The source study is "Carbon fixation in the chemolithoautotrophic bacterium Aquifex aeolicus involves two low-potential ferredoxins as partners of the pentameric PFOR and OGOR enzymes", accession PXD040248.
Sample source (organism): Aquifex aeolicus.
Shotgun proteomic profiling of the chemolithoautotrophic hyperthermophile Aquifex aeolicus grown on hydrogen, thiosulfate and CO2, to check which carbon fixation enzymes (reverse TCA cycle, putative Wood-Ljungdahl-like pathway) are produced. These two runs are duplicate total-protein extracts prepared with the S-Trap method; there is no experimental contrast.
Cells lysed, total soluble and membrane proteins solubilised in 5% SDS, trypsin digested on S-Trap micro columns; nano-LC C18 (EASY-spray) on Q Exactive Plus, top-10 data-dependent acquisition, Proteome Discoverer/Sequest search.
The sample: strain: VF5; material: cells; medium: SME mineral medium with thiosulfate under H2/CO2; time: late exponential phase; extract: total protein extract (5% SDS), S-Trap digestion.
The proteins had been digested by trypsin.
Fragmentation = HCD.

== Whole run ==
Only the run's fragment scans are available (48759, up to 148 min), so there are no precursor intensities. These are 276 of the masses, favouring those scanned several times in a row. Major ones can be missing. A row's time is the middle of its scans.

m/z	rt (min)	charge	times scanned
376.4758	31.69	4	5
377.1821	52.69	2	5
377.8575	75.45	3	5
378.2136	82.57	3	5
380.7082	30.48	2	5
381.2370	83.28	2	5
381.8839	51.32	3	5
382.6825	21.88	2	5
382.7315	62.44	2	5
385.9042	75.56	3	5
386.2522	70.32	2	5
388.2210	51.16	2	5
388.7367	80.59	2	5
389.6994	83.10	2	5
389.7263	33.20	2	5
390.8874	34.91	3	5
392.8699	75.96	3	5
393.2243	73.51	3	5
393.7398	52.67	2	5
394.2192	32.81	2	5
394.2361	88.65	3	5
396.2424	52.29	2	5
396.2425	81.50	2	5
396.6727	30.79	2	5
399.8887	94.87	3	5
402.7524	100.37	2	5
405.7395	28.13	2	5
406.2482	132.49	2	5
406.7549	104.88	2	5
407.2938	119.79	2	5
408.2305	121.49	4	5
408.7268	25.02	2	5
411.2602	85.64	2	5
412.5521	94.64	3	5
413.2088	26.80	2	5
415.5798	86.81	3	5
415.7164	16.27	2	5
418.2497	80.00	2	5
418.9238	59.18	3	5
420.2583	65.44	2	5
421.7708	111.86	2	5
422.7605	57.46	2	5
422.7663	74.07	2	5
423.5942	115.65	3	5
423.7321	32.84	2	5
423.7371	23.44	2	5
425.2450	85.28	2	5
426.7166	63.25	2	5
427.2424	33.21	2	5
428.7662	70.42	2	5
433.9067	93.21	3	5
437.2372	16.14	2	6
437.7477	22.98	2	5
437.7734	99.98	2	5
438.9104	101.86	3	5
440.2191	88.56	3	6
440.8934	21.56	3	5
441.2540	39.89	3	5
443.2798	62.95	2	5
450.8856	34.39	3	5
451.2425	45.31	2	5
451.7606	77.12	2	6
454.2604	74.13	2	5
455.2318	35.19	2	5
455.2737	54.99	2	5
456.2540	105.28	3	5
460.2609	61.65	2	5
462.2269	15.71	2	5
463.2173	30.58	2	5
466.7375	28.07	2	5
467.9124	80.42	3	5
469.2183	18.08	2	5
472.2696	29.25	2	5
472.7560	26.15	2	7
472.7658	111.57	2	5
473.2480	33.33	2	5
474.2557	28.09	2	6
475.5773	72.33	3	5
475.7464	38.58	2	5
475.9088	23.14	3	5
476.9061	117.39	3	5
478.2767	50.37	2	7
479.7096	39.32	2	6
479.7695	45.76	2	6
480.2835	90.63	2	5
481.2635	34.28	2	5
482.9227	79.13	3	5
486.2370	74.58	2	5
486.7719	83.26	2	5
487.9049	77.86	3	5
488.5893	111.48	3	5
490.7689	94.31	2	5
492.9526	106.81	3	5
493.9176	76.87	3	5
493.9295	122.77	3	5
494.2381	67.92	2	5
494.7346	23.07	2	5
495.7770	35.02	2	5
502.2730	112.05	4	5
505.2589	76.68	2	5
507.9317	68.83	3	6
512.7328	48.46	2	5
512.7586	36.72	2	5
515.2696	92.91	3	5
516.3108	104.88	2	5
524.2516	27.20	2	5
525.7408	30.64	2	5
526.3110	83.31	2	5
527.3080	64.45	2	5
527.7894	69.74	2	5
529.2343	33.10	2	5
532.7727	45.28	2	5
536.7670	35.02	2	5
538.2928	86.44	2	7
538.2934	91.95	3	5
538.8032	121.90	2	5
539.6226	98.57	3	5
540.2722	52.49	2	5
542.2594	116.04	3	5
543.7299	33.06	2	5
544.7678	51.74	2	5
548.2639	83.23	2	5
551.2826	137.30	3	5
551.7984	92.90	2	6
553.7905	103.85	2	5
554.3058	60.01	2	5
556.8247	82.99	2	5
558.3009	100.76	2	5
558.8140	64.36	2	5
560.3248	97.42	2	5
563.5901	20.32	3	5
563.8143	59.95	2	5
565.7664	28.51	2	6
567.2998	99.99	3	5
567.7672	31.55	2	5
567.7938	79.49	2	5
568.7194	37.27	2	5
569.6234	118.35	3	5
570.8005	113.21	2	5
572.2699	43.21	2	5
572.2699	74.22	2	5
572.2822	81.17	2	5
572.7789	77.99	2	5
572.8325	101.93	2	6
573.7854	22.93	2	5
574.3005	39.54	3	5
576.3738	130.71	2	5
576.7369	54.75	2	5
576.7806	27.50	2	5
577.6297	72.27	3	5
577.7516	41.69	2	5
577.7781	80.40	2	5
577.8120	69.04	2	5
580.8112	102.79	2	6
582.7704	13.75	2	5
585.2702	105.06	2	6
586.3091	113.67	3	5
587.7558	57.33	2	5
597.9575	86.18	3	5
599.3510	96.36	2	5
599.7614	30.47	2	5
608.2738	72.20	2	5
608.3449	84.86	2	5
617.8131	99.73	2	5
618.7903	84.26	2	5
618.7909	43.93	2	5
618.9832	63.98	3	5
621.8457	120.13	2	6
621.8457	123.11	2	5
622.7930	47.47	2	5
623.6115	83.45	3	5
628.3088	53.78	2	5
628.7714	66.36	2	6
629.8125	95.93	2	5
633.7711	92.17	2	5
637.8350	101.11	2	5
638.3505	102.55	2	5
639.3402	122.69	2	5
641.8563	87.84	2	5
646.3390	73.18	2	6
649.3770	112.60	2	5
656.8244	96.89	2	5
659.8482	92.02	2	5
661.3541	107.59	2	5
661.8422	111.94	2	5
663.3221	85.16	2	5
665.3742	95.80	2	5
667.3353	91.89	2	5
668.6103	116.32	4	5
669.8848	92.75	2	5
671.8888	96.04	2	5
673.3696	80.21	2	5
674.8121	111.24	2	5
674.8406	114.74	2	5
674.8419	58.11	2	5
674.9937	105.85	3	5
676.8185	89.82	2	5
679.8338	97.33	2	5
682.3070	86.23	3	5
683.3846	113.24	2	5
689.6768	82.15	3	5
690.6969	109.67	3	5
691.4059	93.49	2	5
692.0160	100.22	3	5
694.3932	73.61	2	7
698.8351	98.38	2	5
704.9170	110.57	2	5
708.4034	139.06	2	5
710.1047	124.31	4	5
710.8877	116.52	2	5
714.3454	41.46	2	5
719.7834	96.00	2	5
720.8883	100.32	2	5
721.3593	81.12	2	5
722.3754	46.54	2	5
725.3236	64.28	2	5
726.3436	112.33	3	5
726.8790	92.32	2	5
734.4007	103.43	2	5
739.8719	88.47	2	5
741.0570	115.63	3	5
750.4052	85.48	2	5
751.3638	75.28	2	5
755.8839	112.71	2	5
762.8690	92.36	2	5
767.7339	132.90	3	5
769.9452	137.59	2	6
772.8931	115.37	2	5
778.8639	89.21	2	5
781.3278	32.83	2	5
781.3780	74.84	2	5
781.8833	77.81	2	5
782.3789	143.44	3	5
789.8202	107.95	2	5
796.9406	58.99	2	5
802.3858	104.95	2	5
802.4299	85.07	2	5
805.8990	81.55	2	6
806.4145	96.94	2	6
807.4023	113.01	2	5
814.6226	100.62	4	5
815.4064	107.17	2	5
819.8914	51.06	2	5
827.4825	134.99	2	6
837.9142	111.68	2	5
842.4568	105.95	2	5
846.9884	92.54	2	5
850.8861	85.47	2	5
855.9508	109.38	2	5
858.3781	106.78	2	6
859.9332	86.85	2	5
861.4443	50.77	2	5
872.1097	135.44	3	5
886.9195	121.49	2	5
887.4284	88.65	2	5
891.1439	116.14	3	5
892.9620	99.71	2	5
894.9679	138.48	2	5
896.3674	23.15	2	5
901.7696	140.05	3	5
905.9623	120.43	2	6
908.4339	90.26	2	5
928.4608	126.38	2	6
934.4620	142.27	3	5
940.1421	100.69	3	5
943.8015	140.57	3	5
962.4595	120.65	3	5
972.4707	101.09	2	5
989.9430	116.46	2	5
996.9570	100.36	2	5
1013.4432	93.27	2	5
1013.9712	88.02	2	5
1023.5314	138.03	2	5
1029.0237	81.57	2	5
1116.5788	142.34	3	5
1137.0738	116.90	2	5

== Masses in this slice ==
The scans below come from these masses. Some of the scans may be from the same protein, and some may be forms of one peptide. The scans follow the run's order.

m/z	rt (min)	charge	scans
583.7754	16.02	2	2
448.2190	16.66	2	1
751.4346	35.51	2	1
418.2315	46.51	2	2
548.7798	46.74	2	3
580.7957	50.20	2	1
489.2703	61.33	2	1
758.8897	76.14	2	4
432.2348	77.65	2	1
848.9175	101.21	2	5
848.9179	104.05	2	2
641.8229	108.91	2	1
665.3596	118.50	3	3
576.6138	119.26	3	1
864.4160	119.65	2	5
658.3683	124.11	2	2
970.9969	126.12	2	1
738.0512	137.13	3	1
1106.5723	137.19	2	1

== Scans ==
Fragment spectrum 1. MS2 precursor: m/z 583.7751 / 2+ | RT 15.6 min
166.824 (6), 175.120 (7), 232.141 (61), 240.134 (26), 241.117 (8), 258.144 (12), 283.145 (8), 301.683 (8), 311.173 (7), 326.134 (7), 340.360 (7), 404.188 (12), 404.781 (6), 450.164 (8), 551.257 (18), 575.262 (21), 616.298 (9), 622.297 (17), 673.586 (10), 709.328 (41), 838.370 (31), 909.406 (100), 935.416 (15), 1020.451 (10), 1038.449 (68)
Peptide: KEAESAFGDGR
How sure: confident
Source protein: Biotin carboxylase (accC1, O67580)
Marked peaks:
  175.120 y1
  232.141 y2
  404.188 y4
  551.257 y5
  622.297 y6
  709.328 y7
  838.370 y8
  909.406 y9
  1038.449 y10
  258.144 b2
  616.298 b6
  935.416 b9
  1020.451 y10-H2O
  240.134 b2-H2O
  241.117 b2-NH3
  311.173 b3-H2O
  575.262 parent-NH3²⁺

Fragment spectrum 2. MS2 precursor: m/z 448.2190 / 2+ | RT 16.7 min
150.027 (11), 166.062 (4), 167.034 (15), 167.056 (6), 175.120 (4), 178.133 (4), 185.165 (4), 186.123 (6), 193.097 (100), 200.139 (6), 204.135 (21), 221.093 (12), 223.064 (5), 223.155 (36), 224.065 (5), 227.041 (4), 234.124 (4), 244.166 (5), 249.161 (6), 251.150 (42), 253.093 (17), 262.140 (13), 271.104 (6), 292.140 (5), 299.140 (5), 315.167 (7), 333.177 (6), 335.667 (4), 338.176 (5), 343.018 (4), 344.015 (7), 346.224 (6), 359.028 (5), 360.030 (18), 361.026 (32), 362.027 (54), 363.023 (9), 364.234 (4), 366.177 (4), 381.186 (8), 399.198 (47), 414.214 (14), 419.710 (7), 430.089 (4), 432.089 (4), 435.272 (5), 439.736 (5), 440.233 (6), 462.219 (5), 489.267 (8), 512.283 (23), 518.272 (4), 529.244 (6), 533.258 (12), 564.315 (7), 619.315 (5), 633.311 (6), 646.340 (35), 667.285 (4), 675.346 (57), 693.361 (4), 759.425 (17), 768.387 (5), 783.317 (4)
Peptide: GYYIHDK
How sure: confident
Source protein: Protein GrpE (grpE, O66745)
Marked peaks:
  262.140 y2
  399.198 y3
  512.283 y4
  675.346 y5
  338.176 y5²⁺
  419.710 y6²⁺
  221.093 b2
  381.186 y3-H2O
  193.097 a2
  366.177 int(IHD)
  414.214 int(YIH)
  529.244 int(YIHD)
Likely also present: HLLAEEGK [z=2] - y2 204.135, b2 251.150, y3 333.177, b3 364.234, b4 435.272, y4 462.219, y5 533.258, b5 564.315, y6 646.340, b6 693.361, y7 759.425

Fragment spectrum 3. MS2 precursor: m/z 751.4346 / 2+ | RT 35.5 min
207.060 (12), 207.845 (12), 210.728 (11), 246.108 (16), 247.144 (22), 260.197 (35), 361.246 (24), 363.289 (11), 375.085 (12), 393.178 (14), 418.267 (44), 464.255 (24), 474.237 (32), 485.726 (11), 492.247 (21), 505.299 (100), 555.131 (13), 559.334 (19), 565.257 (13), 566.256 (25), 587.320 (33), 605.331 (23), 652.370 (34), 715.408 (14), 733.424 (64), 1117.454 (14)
Peptide: no peptide assigned

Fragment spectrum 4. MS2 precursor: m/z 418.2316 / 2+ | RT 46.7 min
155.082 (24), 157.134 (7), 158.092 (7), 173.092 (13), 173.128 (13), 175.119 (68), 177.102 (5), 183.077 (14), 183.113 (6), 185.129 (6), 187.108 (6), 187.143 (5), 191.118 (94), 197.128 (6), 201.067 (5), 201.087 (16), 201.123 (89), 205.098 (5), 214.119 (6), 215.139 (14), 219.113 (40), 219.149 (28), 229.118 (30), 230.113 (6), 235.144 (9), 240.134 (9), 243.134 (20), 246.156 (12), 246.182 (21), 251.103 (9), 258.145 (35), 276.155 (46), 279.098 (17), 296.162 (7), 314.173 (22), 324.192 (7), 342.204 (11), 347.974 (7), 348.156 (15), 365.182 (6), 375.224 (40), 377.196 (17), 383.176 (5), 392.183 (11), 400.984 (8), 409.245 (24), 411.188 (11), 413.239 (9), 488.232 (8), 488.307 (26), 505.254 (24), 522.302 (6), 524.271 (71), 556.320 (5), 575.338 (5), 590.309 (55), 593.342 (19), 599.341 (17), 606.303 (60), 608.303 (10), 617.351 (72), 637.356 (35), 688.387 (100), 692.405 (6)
Peptide: FAEIVEK
How sure: confident
Source protein: Biotin carboxylase (accC1, O67580)
Marked peaks:
  276.155 y2
  375.224 y3
  488.307 y4
  617.351 y5
  688.387 y6
  219.113 b2
  348.156 b3
  258.145 y2-H2O
  599.341 y5-H2O
  191.118 a2
  324.192 int(EIV-H2O)
  342.204 int(EIV)
  413.239 int(AEIV)
Likely also present: EALDYVK [z=2] - b2 201.087, y2 246.182, b3 314.173, y3 409.245, y4 524.271, y5 637.356

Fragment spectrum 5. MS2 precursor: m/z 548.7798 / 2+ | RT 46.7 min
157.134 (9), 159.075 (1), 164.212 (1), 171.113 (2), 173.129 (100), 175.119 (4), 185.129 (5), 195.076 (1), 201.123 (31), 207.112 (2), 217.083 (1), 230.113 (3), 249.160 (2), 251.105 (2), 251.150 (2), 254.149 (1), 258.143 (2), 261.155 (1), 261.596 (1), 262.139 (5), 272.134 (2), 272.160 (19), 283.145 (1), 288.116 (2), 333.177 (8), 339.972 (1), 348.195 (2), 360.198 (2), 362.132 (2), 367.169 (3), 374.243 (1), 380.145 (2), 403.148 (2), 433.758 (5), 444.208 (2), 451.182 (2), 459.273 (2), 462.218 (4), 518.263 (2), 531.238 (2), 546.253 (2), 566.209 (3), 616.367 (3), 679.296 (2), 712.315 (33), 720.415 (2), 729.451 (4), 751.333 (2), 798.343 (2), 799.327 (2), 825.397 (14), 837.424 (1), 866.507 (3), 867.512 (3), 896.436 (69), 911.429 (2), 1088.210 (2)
Peptide: TVAIYSEADK
How sure: confident
Source protein: Biotin carboxylase (accC1, O67580)
Marked peaks:
  262.139 y2
  333.177 y3
  462.218 y4
  712.315 y6
  825.397 y7
  896.436 y8
  201.123 b2
  272.160 b3
  444.208 y4-H2O
  531.238 y5-H2O
  254.149 b3-H2O
  173.129 a2
  157.134 int(AI-CO)
  171.113 int(VA)
  185.129 int(AI)
  217.083 int(SE)
  251.105 int(YS)
  348.195 int(AIY)
  362.132 int(YSE-H2O)
  380.145 int(YSE)
  403.148 int(SEAD)
  451.182 int(YSEA)
Likely also present: TQHLLENIK [z=2] - b2 230.113, b3 367.169, y3 374.243, y5 616.367, y6 729.451, y7 866.507

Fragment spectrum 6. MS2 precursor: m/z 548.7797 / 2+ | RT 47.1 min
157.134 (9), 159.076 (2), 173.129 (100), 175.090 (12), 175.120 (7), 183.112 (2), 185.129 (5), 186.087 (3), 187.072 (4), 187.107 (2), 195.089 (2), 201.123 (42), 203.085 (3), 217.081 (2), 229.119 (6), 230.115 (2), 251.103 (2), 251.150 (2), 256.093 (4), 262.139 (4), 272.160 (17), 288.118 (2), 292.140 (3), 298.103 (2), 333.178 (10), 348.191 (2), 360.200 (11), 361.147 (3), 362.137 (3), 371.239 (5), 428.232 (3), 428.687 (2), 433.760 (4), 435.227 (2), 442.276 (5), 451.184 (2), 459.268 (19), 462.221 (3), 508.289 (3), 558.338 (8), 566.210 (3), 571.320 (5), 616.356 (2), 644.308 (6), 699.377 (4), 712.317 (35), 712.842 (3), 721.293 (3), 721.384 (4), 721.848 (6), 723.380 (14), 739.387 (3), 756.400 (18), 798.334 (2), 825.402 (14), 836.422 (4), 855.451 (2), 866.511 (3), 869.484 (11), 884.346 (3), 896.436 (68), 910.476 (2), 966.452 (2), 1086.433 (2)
The same precursor as scan 5 and at about the same time. Shared peaks include scan 5's b2, b3, y2, y3, y4, y6, y7 and y8.
Peptide: TVAIYSEADK
How sure: confident
Source protein: Biotin carboxylase (accC1, O67580)
Marked peaks:
  262.139 y2
  333.178 y3
  462.221 y4
  712.317 y6
  825.402 y7
  896.436 y8
  201.123 b2
  272.160 b3
  183.112 b2-H2O
  173.129 a2
  157.134 int(AI-CO)
  159.076 int(AD-CO)
  185.129 int(AI)
  187.072 int(AD)
  217.081 int(SE)
  251.103 int(YS)
  288.118 int(SEA)
  348.191 int(AIY)
  435.227 int(AIYS)
  451.184 int(YSEA)
Likely also present: EVIGQEAPVR [z=2] - y1 175.120, b2 229.119, y3 371.239, y4 442.276, y5 571.320, y6 699.377, y7 756.400, y8 869.484

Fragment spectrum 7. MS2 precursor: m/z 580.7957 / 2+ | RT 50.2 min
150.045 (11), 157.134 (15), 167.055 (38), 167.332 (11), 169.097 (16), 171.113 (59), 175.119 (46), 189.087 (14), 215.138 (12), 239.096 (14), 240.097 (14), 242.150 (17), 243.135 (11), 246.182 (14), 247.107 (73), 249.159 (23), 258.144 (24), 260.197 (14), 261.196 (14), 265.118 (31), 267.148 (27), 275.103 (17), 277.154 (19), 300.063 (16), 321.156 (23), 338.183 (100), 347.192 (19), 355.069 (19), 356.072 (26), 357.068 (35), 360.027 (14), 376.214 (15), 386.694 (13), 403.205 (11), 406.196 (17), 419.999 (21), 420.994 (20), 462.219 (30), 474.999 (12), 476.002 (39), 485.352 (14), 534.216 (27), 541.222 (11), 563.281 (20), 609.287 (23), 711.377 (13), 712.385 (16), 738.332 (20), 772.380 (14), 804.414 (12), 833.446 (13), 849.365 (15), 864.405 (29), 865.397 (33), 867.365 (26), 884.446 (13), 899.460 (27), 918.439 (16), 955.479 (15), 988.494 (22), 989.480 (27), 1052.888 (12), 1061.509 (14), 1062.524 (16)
Peptide: not identified

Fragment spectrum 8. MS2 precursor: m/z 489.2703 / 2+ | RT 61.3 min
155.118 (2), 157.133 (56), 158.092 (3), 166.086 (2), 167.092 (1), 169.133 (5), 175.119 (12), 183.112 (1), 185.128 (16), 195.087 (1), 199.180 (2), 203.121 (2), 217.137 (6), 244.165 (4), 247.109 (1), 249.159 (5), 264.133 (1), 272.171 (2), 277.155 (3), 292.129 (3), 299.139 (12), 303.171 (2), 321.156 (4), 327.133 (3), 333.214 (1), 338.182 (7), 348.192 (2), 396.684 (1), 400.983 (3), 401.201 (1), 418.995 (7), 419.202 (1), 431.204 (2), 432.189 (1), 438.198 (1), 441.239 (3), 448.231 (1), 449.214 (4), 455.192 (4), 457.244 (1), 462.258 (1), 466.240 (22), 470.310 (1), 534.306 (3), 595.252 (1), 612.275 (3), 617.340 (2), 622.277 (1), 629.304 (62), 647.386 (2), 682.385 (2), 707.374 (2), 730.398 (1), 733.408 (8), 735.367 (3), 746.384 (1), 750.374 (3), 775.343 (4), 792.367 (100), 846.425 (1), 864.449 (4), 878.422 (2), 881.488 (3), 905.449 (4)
Peptide: IMSALEVSK
How sure: probable
Source protein: Biotin carboxylase (accC1, O67580)
Marked peaks:
  333.214 y3
  462.258 y4
  733.408 y7
  864.449 y8
  846.425 y8-H2O
  217.137 a2
Likely also present: ALYYQYR [z=2] - y1 175.119, b2 185.128, y2 338.182, b3 348.192, y3 466.240, y4 629.304, y5 792.367, y6 905.449

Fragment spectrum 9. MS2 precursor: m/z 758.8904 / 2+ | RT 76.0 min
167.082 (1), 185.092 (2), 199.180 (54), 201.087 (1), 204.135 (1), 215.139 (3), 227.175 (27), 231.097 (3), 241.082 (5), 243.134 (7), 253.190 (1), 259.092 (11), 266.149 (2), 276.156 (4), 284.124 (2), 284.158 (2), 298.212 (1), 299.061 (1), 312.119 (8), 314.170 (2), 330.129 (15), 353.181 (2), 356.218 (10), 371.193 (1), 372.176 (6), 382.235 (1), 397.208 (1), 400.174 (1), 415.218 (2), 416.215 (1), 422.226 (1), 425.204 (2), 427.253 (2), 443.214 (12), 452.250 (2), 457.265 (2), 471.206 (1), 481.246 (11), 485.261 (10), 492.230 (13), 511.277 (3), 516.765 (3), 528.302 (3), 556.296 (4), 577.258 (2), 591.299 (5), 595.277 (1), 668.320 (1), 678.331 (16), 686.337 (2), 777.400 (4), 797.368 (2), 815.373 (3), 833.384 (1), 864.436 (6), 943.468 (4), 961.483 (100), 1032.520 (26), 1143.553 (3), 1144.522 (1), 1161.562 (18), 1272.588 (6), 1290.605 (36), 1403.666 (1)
Peptide: LIEEAPSVSVSEEK
How sure: confident
Source protein: Biotin carboxylase (accC1, O67580)
Marked peaks:
  276.156 y2
  492.230 y4
  591.299 y5
  678.331 y6
  777.400 y7
  864.436 y8
  961.483 y9
  481.246 y9²⁺
  1032.520 y10
  516.765 y10²⁺
  1161.562 y11
  1290.605 y12
  227.175 b2
  356.218 b3
  485.261 b4
  556.296 b5
  943.468 y9-H2O
  1143.553 y11-H2O
  1272.588 y12-H2O
  199.180 a2
  457.265 a4
  528.302 a5
  167.082 int(PS-H2O)
  185.092 int(PS)
  201.087 int(EA)
  215.139 int(IE-CO)
  231.097 int(EE-CO)
  241.082 int(EE-H2O)
  243.134 int(IE)
  259.092 int(EE)
  266.149 int(PSV-H2O)
  284.158 int(PSV)
  312.119 int(EEA-H2O)
  330.129 int(EEA)
  371.193 int(PSVS)
  372.176 int(IEE)
  443.214 int(IEEA)

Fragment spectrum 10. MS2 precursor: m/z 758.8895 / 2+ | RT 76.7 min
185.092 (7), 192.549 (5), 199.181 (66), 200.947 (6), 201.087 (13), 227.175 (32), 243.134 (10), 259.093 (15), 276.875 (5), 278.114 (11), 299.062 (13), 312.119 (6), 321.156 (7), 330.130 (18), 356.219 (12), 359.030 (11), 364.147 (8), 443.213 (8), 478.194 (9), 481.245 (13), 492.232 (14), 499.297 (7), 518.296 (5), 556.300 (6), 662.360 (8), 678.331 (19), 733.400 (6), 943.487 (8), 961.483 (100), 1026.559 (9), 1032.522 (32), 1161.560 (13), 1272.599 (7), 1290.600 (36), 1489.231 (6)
Same precursor as scan 9. Recurring here: scan 9's b5, y4, y6, y9, y9²⁺, y10, y11 and y12.
Peptide: LIEEAPSVSVSEEK
How sure: probable
Source protein: Biotin carboxylase (accC1, O67580)
Marked peaks:
  492.232 y4
  678.331 y6
  961.483 y9
  481.245 y9²⁺
  1032.522 y10
  1161.560 y11
  1290.600 y12
  227.175 b2
  356.219 b3
  556.300 b5
  1272.599 y12-H2O
  199.181 a2
  185.092 int(PS)
  201.087 int(EA)
  243.134 int(IE)
  259.093 int(EE)
  312.119 int(EEA-H2O)
  330.130 int(EEA)
  443.213 int(IEEA)

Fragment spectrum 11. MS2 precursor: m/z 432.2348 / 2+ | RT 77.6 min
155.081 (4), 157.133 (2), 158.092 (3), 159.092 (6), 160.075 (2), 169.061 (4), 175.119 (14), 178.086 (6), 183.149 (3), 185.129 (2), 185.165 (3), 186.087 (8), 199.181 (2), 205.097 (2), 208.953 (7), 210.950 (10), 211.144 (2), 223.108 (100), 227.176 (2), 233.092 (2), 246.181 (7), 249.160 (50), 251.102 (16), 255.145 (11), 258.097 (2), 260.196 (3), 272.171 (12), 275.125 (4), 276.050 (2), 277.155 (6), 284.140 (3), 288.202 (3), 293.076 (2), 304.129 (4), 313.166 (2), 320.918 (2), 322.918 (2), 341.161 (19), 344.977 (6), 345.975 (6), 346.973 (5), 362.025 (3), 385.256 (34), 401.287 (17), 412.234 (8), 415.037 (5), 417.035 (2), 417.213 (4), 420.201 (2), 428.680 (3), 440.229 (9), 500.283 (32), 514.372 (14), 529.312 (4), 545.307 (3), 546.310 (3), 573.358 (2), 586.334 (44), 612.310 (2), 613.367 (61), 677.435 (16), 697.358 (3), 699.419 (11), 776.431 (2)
Peptide: SYLDIPR
How sure: confident
Source protein: Biotin carboxylase (accC1, O67580)
Marked peaks:
  175.119 y1
  272.171 y2
  385.256 y3
  500.283 y4
  613.367 y5
  776.431 y6
  251.102 b2
  158.092 y1-NH3
  255.145 y2-NH3
  233.092 b2-H2O
  223.108 a2
  183.149 int(IP-CO)
  211.144 int(IP)
  249.160 int(YL-CO)
  277.155 int(YL)

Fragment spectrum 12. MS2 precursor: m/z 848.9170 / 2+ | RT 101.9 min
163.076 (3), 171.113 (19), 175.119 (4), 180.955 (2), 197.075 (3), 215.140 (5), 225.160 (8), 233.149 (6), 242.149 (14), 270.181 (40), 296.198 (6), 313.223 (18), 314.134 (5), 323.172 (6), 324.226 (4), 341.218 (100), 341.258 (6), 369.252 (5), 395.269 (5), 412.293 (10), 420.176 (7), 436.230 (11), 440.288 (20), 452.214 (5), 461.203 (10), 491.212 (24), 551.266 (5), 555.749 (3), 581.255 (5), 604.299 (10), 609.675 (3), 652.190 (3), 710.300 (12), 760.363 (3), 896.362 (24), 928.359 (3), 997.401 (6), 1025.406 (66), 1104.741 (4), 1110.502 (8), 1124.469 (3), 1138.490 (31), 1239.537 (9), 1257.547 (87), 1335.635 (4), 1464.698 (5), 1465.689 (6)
Peptide: VAVAVPPQEEEGEEIT
How sure: probable
Source protein: Protein GrpE (grpE, O66745)
Marked peaks:
  233.149 y2
  1257.547 y11
  171.113 b2
  270.181 b3
  341.218 b4
  440.288 b5
  1335.635 b13
  1464.698 b14
  215.140 y2-H2O
  1239.537 y11-H2O
  313.223 a4
  412.293 a5
  242.149 int(AVA)
  323.172 int(PPQ)
  452.214 int(PPQE)
  581.255 int(PPQEE)
  710.300 int(PPQEEE)
  1465.689 b14+i

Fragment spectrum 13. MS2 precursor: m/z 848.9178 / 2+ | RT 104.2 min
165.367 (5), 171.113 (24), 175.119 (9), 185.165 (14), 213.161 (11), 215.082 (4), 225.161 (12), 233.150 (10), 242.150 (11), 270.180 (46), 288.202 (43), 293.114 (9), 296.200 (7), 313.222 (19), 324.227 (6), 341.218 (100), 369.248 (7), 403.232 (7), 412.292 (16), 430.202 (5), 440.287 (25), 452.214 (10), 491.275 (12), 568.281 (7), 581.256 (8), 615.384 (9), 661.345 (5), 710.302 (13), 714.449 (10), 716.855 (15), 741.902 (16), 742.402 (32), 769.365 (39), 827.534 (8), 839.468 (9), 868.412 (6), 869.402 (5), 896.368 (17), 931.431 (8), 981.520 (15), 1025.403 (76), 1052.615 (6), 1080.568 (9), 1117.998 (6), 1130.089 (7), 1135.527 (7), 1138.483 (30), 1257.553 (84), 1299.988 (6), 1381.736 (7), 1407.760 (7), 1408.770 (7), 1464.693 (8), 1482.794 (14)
The same precursor as scan 12, but 2 min later. Recurring here: scan 12's b2, b3, b4, b5, b14, y2 and y11.
Peptide: VAVAVPPQEEEGEEIT
How sure: probable
Source protein: Protein GrpE (grpE, O66745)
Marked peaks:
  233.150 y2
  1257.553 y11
  171.113 b2
  270.180 b3
  341.218 b4
  440.287 b5
  1464.693 b14
  313.222 a4
  412.292 a5
  242.150 int(AVA)
  452.214 int(PPQE)
  581.256 int(PPQEE)
  710.302 int(PPQEEE)
Likely also present: IVTGGTDSHIVLVDLR [z=2] - y1 175.119, b2 213.161, y2 288.202, y3 403.232, y5 615.384, y6 714.449, y7 827.534, b9 868.412, b11 1080.568, y14 1482.794

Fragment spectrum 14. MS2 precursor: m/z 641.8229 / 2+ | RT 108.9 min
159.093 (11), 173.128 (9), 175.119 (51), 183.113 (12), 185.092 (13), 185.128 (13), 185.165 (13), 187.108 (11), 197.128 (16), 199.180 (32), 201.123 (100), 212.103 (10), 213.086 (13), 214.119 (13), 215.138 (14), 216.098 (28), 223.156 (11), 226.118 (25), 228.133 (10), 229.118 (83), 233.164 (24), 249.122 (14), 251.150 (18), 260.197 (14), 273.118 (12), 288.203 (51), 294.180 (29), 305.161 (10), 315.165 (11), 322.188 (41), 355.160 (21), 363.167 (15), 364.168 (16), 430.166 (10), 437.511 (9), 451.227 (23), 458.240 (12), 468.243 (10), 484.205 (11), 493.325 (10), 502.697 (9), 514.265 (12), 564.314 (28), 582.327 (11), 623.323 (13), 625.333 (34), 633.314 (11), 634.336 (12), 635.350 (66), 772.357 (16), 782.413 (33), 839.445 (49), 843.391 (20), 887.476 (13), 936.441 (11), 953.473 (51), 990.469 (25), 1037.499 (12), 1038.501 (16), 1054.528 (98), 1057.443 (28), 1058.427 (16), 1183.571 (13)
Peptide: VETNGFAIEFR
How sure: confident
Source protein: Biotin carboxylase (accC1, O67580)
Marked peaks:
  175.119 y1
  322.188 y2
  451.227 y3
  564.314 y4
  635.350 y5
  782.413 y6
  839.445 y7
  953.473 y8
  1054.528 y9
  1183.571 y10
  229.118 b2
  305.161 y2-NH3
  936.441 y8-NH3
  468.243 y8-H2O²⁺
  1037.499 y9-NH3
  484.205 b5-NH3
  201.123 a2
  633.314 parent-NH3²⁺
  185.128 int(AI)
  216.098 int(TN)
  273.118 int(TNG)
  1038.501 y9-NH3+i

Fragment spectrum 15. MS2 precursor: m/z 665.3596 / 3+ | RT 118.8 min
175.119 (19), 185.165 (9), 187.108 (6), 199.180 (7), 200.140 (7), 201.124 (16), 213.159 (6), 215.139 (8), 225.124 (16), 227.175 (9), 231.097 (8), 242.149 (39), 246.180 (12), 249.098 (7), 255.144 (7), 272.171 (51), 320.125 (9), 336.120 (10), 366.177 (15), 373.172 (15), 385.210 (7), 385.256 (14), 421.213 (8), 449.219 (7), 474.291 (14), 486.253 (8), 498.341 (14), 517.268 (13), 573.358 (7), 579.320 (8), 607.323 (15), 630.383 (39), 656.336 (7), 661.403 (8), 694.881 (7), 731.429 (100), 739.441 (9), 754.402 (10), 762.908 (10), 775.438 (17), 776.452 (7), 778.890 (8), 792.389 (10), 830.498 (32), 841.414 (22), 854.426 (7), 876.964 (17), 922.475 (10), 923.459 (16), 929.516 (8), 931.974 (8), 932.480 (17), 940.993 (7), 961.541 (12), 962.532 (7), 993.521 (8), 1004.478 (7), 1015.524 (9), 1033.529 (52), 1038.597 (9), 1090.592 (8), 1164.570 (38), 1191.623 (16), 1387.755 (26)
Peptide: IQVEHPVTEMVTGVDIVK
How sure: confident
Source protein: Biotin carboxylase (accC1, O67580)
Marked peaks:
  246.180 y2
  474.291 y4
  573.358 y5
  630.383 y6
  731.429 y7
  830.498 y8
  961.541 y9
  1090.592 y10
  1191.623 y11
  1387.755 y13
  762.908 y14²⁺
  876.964 y16²⁺
  940.993 y17²⁺
  242.149 b2
  607.323 b5
  1033.529 b9
  517.268 b9²⁺
  1164.570 b10
  754.402 y14-NH3²⁺
  932.480 y17-NH3²⁺
  225.124 b2-NH3
  1015.524 b9-H2O
  185.165 int(IV-CO)
  201.124 int(VT)
  213.159 int(IV)
  231.097 int(TE)
  366.177 int(VEH)
  373.172 int(TGVD)
  385.210 int(GVDI)

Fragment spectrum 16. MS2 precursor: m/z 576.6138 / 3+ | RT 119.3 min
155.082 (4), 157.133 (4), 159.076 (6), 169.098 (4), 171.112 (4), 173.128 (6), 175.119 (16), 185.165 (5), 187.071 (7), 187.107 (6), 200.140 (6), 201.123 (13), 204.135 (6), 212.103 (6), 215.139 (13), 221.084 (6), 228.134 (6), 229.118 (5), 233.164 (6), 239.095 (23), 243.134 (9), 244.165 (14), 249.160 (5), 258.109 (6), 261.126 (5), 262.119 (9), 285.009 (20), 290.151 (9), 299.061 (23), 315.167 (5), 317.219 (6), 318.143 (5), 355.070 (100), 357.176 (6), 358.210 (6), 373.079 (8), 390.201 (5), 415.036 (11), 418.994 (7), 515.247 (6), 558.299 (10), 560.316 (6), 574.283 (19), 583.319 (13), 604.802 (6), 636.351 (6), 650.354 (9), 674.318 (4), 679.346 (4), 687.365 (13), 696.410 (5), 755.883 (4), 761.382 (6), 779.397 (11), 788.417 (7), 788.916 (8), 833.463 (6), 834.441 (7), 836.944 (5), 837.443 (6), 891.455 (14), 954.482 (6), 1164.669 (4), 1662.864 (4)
Peptide: ADAVYPGYGFLSENPK
How sure: confident
Source protein: Biotin carboxylase (accC1, O67580)
Marked peaks:
  244.165 y2
  358.210 y3
  574.283 y5
  687.365 y6
  834.441 y7
  891.455 y8
  604.802 y11²⁺
  187.071 b2
  258.109 b3
  357.176 b4
  674.318 b7
  159.076 a2
Likely also present: LEASNLPPNAELAFHIHELGK [z=4] - y2 204.135, b2 243.134, y3 317.219, b5 515.247, y5 583.319, y7 833.463

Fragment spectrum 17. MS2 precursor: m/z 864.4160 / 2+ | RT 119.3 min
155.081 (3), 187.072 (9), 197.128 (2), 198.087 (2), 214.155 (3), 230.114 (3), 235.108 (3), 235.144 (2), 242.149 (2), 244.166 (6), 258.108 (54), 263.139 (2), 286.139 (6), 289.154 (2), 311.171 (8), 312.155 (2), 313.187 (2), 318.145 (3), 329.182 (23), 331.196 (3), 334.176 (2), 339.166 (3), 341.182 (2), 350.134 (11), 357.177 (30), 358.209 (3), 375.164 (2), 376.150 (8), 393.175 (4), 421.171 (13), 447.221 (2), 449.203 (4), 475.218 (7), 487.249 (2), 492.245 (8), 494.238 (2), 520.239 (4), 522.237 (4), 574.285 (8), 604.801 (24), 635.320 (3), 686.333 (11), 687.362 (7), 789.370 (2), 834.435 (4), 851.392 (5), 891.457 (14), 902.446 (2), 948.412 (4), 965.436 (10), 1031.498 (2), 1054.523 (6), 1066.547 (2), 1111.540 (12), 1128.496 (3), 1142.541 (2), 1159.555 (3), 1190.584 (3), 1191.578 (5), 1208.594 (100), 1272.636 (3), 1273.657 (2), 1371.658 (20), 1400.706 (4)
The same neutral mass as scan 16, in a different charge state and at about the same time. The peaks in common include that scan's b4, y2, y3, y5, y6, y7, y8 and y11²⁺.
Peptide: ADAVYPGYGFLSENPK
How sure: confident
Source protein: Biotin carboxylase (accC1, O67580)
Marked peaks:
  244.166 y2
  358.209 y3
  487.249 y4
  574.285 y5
  687.362 y6
  834.435 y7
  891.457 y8
  1054.523 y9
  1111.540 y10
  1208.594 y11
  604.801 y11²⁺
  1371.658 y12
  686.333 y12²⁺
  187.072 b2
  258.108 b3
  357.177 b4
  520.239 b5
  341.182 y3-NH3
  1190.584 y11-H2O
  1191.578 y11-NH3
  339.166 b4-H2O
  230.114 a3
  329.182 a4
  492.245 a5
  155.081 int(PG)
  235.144 int(VY-CO)
  263.139 int(VY)
  286.139 int(DAV)
  318.145 int(YPG)
  334.176 int(AVY)
  375.164 int(PGYG)
  449.203 int(DAVY)
  522.237 int(PGYGF)
  635.320 int(PGYGFL)

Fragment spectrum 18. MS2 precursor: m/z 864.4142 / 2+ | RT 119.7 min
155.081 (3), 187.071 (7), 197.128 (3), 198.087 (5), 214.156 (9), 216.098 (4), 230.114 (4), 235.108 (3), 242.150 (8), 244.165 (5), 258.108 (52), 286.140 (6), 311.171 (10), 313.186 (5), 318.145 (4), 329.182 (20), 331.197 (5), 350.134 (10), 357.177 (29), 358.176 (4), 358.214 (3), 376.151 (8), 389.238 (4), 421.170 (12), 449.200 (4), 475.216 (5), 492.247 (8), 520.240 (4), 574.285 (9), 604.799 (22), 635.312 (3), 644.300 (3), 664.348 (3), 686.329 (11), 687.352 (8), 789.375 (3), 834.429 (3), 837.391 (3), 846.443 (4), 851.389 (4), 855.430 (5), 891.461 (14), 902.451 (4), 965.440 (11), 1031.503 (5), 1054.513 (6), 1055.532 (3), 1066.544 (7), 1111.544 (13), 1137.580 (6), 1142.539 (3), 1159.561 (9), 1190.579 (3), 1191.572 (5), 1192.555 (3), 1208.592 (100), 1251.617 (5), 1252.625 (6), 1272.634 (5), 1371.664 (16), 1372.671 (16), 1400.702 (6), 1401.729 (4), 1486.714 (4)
The same precursor as scan 17 and at about the same time. Shared peaks include scan 17's y7, y8, y9, y10, y11, y11²⁺, y12 and y12²⁺.
Peptide: ADAVYPGYGFLSENPK
How sure: confident
Source protein: Biotin carboxylase (accC1, O67580)
Marked peaks:
  244.165 y2
  358.214 y3
  574.285 y5
  834.429 y7
  891.461 y8
  1054.513 y9
  1111.544 y10
  1208.592 y11
  604.799 y11²⁺
  1371.664 y12
  686.329 y12²⁺
  187.071 b2
  258.108 b3
  357.177 b4
  520.240 b5
  837.391 b8
  1190.579 y11-H2O
  1191.572 y11-NH3
  230.114 a3
  329.182 a4
  492.247 a5
  155.081 int(PG)
  286.140 int(DAV)
  318.145 int(YPG)
  449.200 int(DAVY)
  1372.671 y12+i
Likely also present: QIAYNAGYDGSVVLEK [z=2] - b2 242.150, b3 313.186, y3 389.238, y10 1066.544, y11 1137.580, y12 1251.617

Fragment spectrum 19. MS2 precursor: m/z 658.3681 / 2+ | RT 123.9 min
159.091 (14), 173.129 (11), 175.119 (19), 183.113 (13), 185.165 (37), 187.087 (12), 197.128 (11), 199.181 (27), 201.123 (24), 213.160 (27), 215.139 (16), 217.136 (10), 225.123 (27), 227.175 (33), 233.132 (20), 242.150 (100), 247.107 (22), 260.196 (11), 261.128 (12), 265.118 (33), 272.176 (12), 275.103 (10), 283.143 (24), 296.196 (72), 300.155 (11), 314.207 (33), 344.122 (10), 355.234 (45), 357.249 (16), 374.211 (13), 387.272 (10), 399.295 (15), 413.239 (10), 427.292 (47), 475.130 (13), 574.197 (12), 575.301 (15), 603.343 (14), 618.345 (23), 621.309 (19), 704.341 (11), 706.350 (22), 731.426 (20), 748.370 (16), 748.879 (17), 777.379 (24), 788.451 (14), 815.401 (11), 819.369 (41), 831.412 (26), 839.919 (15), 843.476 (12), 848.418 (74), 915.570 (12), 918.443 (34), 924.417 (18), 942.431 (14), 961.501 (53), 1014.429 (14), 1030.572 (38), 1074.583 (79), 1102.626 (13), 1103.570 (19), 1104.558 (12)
Peptide: LQLIAAMGEEIK
How sure: confident
Source protein: Biotin carboxylase (accC1, O67580)
Marked peaks:
  260.196 y2
  575.301 y5
  777.379 y7
  848.418 y8
  961.501 y9
  1074.583 y10
  242.150 b2
  355.234 b3
  225.123 b2-NH3

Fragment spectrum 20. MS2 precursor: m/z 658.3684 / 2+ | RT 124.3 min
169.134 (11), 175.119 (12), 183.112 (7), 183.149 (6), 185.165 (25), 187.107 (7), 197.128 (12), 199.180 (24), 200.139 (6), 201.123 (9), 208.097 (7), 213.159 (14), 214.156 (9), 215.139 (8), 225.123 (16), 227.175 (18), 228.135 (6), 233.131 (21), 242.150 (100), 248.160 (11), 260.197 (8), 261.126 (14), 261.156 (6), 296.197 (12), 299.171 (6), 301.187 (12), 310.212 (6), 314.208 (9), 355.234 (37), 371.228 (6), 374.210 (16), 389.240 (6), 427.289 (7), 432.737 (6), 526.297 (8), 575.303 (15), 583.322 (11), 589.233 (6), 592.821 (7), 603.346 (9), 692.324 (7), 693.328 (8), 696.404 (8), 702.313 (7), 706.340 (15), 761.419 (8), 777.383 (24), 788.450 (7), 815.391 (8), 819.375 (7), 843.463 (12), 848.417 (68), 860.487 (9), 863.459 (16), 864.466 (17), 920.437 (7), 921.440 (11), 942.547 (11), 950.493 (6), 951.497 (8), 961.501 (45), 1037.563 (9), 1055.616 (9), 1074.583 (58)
Same precursor as scan 19 and at about the same time. The peaks in common include scan 19's b2, b3, y2, y5, y7, y8, y9 and y10.
Peptide: LQLIAAMGEEIK
How sure: confident
Source protein: Biotin carboxylase (accC1, O67580)
Marked peaks:
  260.197 y2
  389.240 y3
  575.303 y5
  706.340 y6
  777.383 y7
  848.417 y8
  961.501 y9
  1074.583 y10
  242.150 b2
  355.234 b3
  371.228 y3-H2O
  592.821 y11-H2O²⁺
  225.123 b2-NH3
  214.156 a2
  199.180 int(LI-CO)
  227.175 int(LI)

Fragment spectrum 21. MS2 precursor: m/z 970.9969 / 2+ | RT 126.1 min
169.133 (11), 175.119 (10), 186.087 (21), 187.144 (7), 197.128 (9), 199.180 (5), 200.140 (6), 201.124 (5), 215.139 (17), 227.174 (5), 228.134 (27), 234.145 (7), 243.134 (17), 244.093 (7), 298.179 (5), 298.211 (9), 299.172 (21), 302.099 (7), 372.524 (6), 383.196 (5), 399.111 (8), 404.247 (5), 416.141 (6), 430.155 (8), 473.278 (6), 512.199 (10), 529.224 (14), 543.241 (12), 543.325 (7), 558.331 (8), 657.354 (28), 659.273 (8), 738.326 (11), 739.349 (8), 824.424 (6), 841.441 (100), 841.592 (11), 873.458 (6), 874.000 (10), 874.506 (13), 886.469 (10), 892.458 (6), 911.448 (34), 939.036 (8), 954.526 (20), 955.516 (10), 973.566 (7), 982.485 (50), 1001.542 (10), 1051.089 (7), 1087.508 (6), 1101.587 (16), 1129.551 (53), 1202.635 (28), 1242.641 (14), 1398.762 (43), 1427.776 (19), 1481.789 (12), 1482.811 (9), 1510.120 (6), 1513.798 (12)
Peptide: INAEDPVTFIPSPGQVEK
How sure: probable
Source protein: Biotin carboxylase (accC1, O67580)
Marked peaks:
  657.354 y6
  841.441 y8
  954.526 y9
  1101.587 y10
  1202.635 y11
  1398.762 y13
  1513.798 y14
  228.134 b2
  299.172 b3
  543.241 b5
  200.140 a2
  430.155 int(NAED)
  558.331 int(PVTFI)

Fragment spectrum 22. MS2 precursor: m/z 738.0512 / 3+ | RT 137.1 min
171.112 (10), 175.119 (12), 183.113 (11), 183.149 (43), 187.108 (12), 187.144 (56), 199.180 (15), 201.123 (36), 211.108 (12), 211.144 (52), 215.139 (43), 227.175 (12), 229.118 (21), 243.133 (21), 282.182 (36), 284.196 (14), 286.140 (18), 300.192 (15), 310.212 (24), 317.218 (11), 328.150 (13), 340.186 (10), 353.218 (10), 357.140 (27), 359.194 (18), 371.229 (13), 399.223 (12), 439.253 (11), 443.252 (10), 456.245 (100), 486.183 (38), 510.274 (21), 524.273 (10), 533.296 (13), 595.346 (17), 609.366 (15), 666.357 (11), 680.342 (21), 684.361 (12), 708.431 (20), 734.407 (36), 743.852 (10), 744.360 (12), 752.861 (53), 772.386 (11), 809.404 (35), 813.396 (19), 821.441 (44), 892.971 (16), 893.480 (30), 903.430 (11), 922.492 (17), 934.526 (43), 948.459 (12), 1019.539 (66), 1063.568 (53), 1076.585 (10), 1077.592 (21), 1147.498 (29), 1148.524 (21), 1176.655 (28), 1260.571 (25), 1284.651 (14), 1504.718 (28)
Peptide: EVGLPLVPGSDEPLEFSEAVK
How sure: confident
Source protein: Biotin carboxylase (accC1, O67580)
Marked peaks:
  317.218 y3
  533.296 y5
  809.404 y7
  922.492 y8
  1019.539 y9
  510.274 y9²⁺
  1504.718 y14
  752.861 y14²⁺
  229.118 b2
  286.140 b3
  399.223 b4
  609.366 b6
  708.431 b7
  300.192 y3-NH3
  743.852 y14-H2O²⁺
  211.108 b2-H2O
  201.123 a2
  371.229 a4
  310.212 int(PLV)
  340.186 int(EPL)
  357.140 int(PGSD)
  486.183 int(PGSDE)
  744.360 y14-H2O²⁺+i
Likely also present: VSLLELSPITFEK [z=2] - b2 187.108, y4 524.273, y6 734.407, y7 821.441, y8 934.526, y9 1063.568, y10 1176.655

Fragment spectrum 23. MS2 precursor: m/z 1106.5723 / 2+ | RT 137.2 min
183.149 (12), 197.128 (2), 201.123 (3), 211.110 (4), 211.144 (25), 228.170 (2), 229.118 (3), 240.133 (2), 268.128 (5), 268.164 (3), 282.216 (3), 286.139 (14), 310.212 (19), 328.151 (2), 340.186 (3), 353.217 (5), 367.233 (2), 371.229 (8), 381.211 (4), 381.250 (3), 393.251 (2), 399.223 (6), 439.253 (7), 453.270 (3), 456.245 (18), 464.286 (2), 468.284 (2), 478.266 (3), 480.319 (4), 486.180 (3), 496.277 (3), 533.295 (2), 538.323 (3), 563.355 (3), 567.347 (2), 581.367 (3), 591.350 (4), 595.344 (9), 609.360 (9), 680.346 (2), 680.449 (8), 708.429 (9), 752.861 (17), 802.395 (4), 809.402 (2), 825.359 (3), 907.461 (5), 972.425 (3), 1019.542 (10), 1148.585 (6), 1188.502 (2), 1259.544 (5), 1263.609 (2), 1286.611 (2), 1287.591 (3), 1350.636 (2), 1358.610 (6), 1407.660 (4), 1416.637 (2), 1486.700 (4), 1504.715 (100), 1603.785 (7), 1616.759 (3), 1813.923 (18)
The same neutral mass as scan 22, at another charge and at about the same time. Shared peaks include scan 22's b4, b6, b7, y5, y7, y9, y14 and y14²⁺.
Peptide: EVGLPLVPGSDEPLEFSEAVK
How sure: confident
Source protein: Biotin carboxylase (accC1, O67580)
Marked peaks:
  533.295 y5
  809.402 y7
  1019.542 y9
  1148.585 y10
  1263.609 y11
  1350.636 y12
  1407.660 y13
  1504.715 y14
  752.861 y14²⁺
  1603.785 y15
  802.395 y15²⁺
  1813.923 y17
  907.461 y17²⁺
  229.118 b2
  286.139 b3
  399.223 b4
  496.277 b5
  609.360 b6
  708.429 b7
  228.170 y2-H2O
  1486.700 y14-H2O
  211.110 b2-H2O
  268.128 b3-H2O
  381.211 b4-H2O
  478.266 b5-H2O
  591.350 b6-H2O
  201.123 a2
  371.229 a4
  468.284 a5
  581.367 a6
  183.149 int(LP-CO)
  197.128 int(VP)
  211.144 int(LP)
  268.164 int(GLP)
  310.212 int(PLV)
  340.186 int(EPL)
  367.233 int(VGLP)
  381.250 int(GLPL)
  464.286 int(PLVPG)
  486.180 int(PGSDE)

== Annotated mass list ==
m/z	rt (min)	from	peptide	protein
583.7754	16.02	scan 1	KEAESAFGDGR	accC1
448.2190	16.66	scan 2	GYYIHDK	grpE
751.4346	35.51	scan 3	unassigned	-
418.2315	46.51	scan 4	FAEIVEK	accC1
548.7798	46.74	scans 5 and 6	TVAIYSEADK	accC1
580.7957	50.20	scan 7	unassigned	-
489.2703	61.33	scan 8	IMSALEVSK	accC1
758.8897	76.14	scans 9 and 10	LIEEAPSVSVSEEK	accC1
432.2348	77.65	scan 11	SYLDIPR	accC1
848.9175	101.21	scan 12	VAVAVPPQEEEGEEIT	grpE
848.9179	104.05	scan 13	VAVAVPPQEEEGEEIT	grpE
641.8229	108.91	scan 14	VETNGFAIEFR	accC1
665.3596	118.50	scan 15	IQVEHPVTEMVTGVDIVK	accC1
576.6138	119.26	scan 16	ADAVYPGYGFLSENPK	accC1
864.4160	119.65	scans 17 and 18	ADAVYPGYGFLSENPK	accC1
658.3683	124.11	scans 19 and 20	LQLIAAMGEEIK	accC1
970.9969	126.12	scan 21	INAEDPVTFIPSPGQVEK	accC1
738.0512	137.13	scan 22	EVGLPLVPGSDEPLEFSEAVK	accC1
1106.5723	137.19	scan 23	EVGLPLVPGSDEPLEFSEAVK	accC1

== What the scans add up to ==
- Scans 1, 4, 5, 6, 8, 9, 10, 11, 14, 15, 16, 17, 18, 19, 20, 21, 22 and 23: 12 peptides of Biotin carboxylase (accC1, O67580). These scans cover residues 28-37, 59-97, 125-145, 185-195, 237-250, 292-321 and 325-353 of its 444 residues.
- Scans 2, 12 and 13: 2 peptides of Protein GrpE (grpE, O66745). These scans cover residues 154-160 and 167-182 of its 182 residues.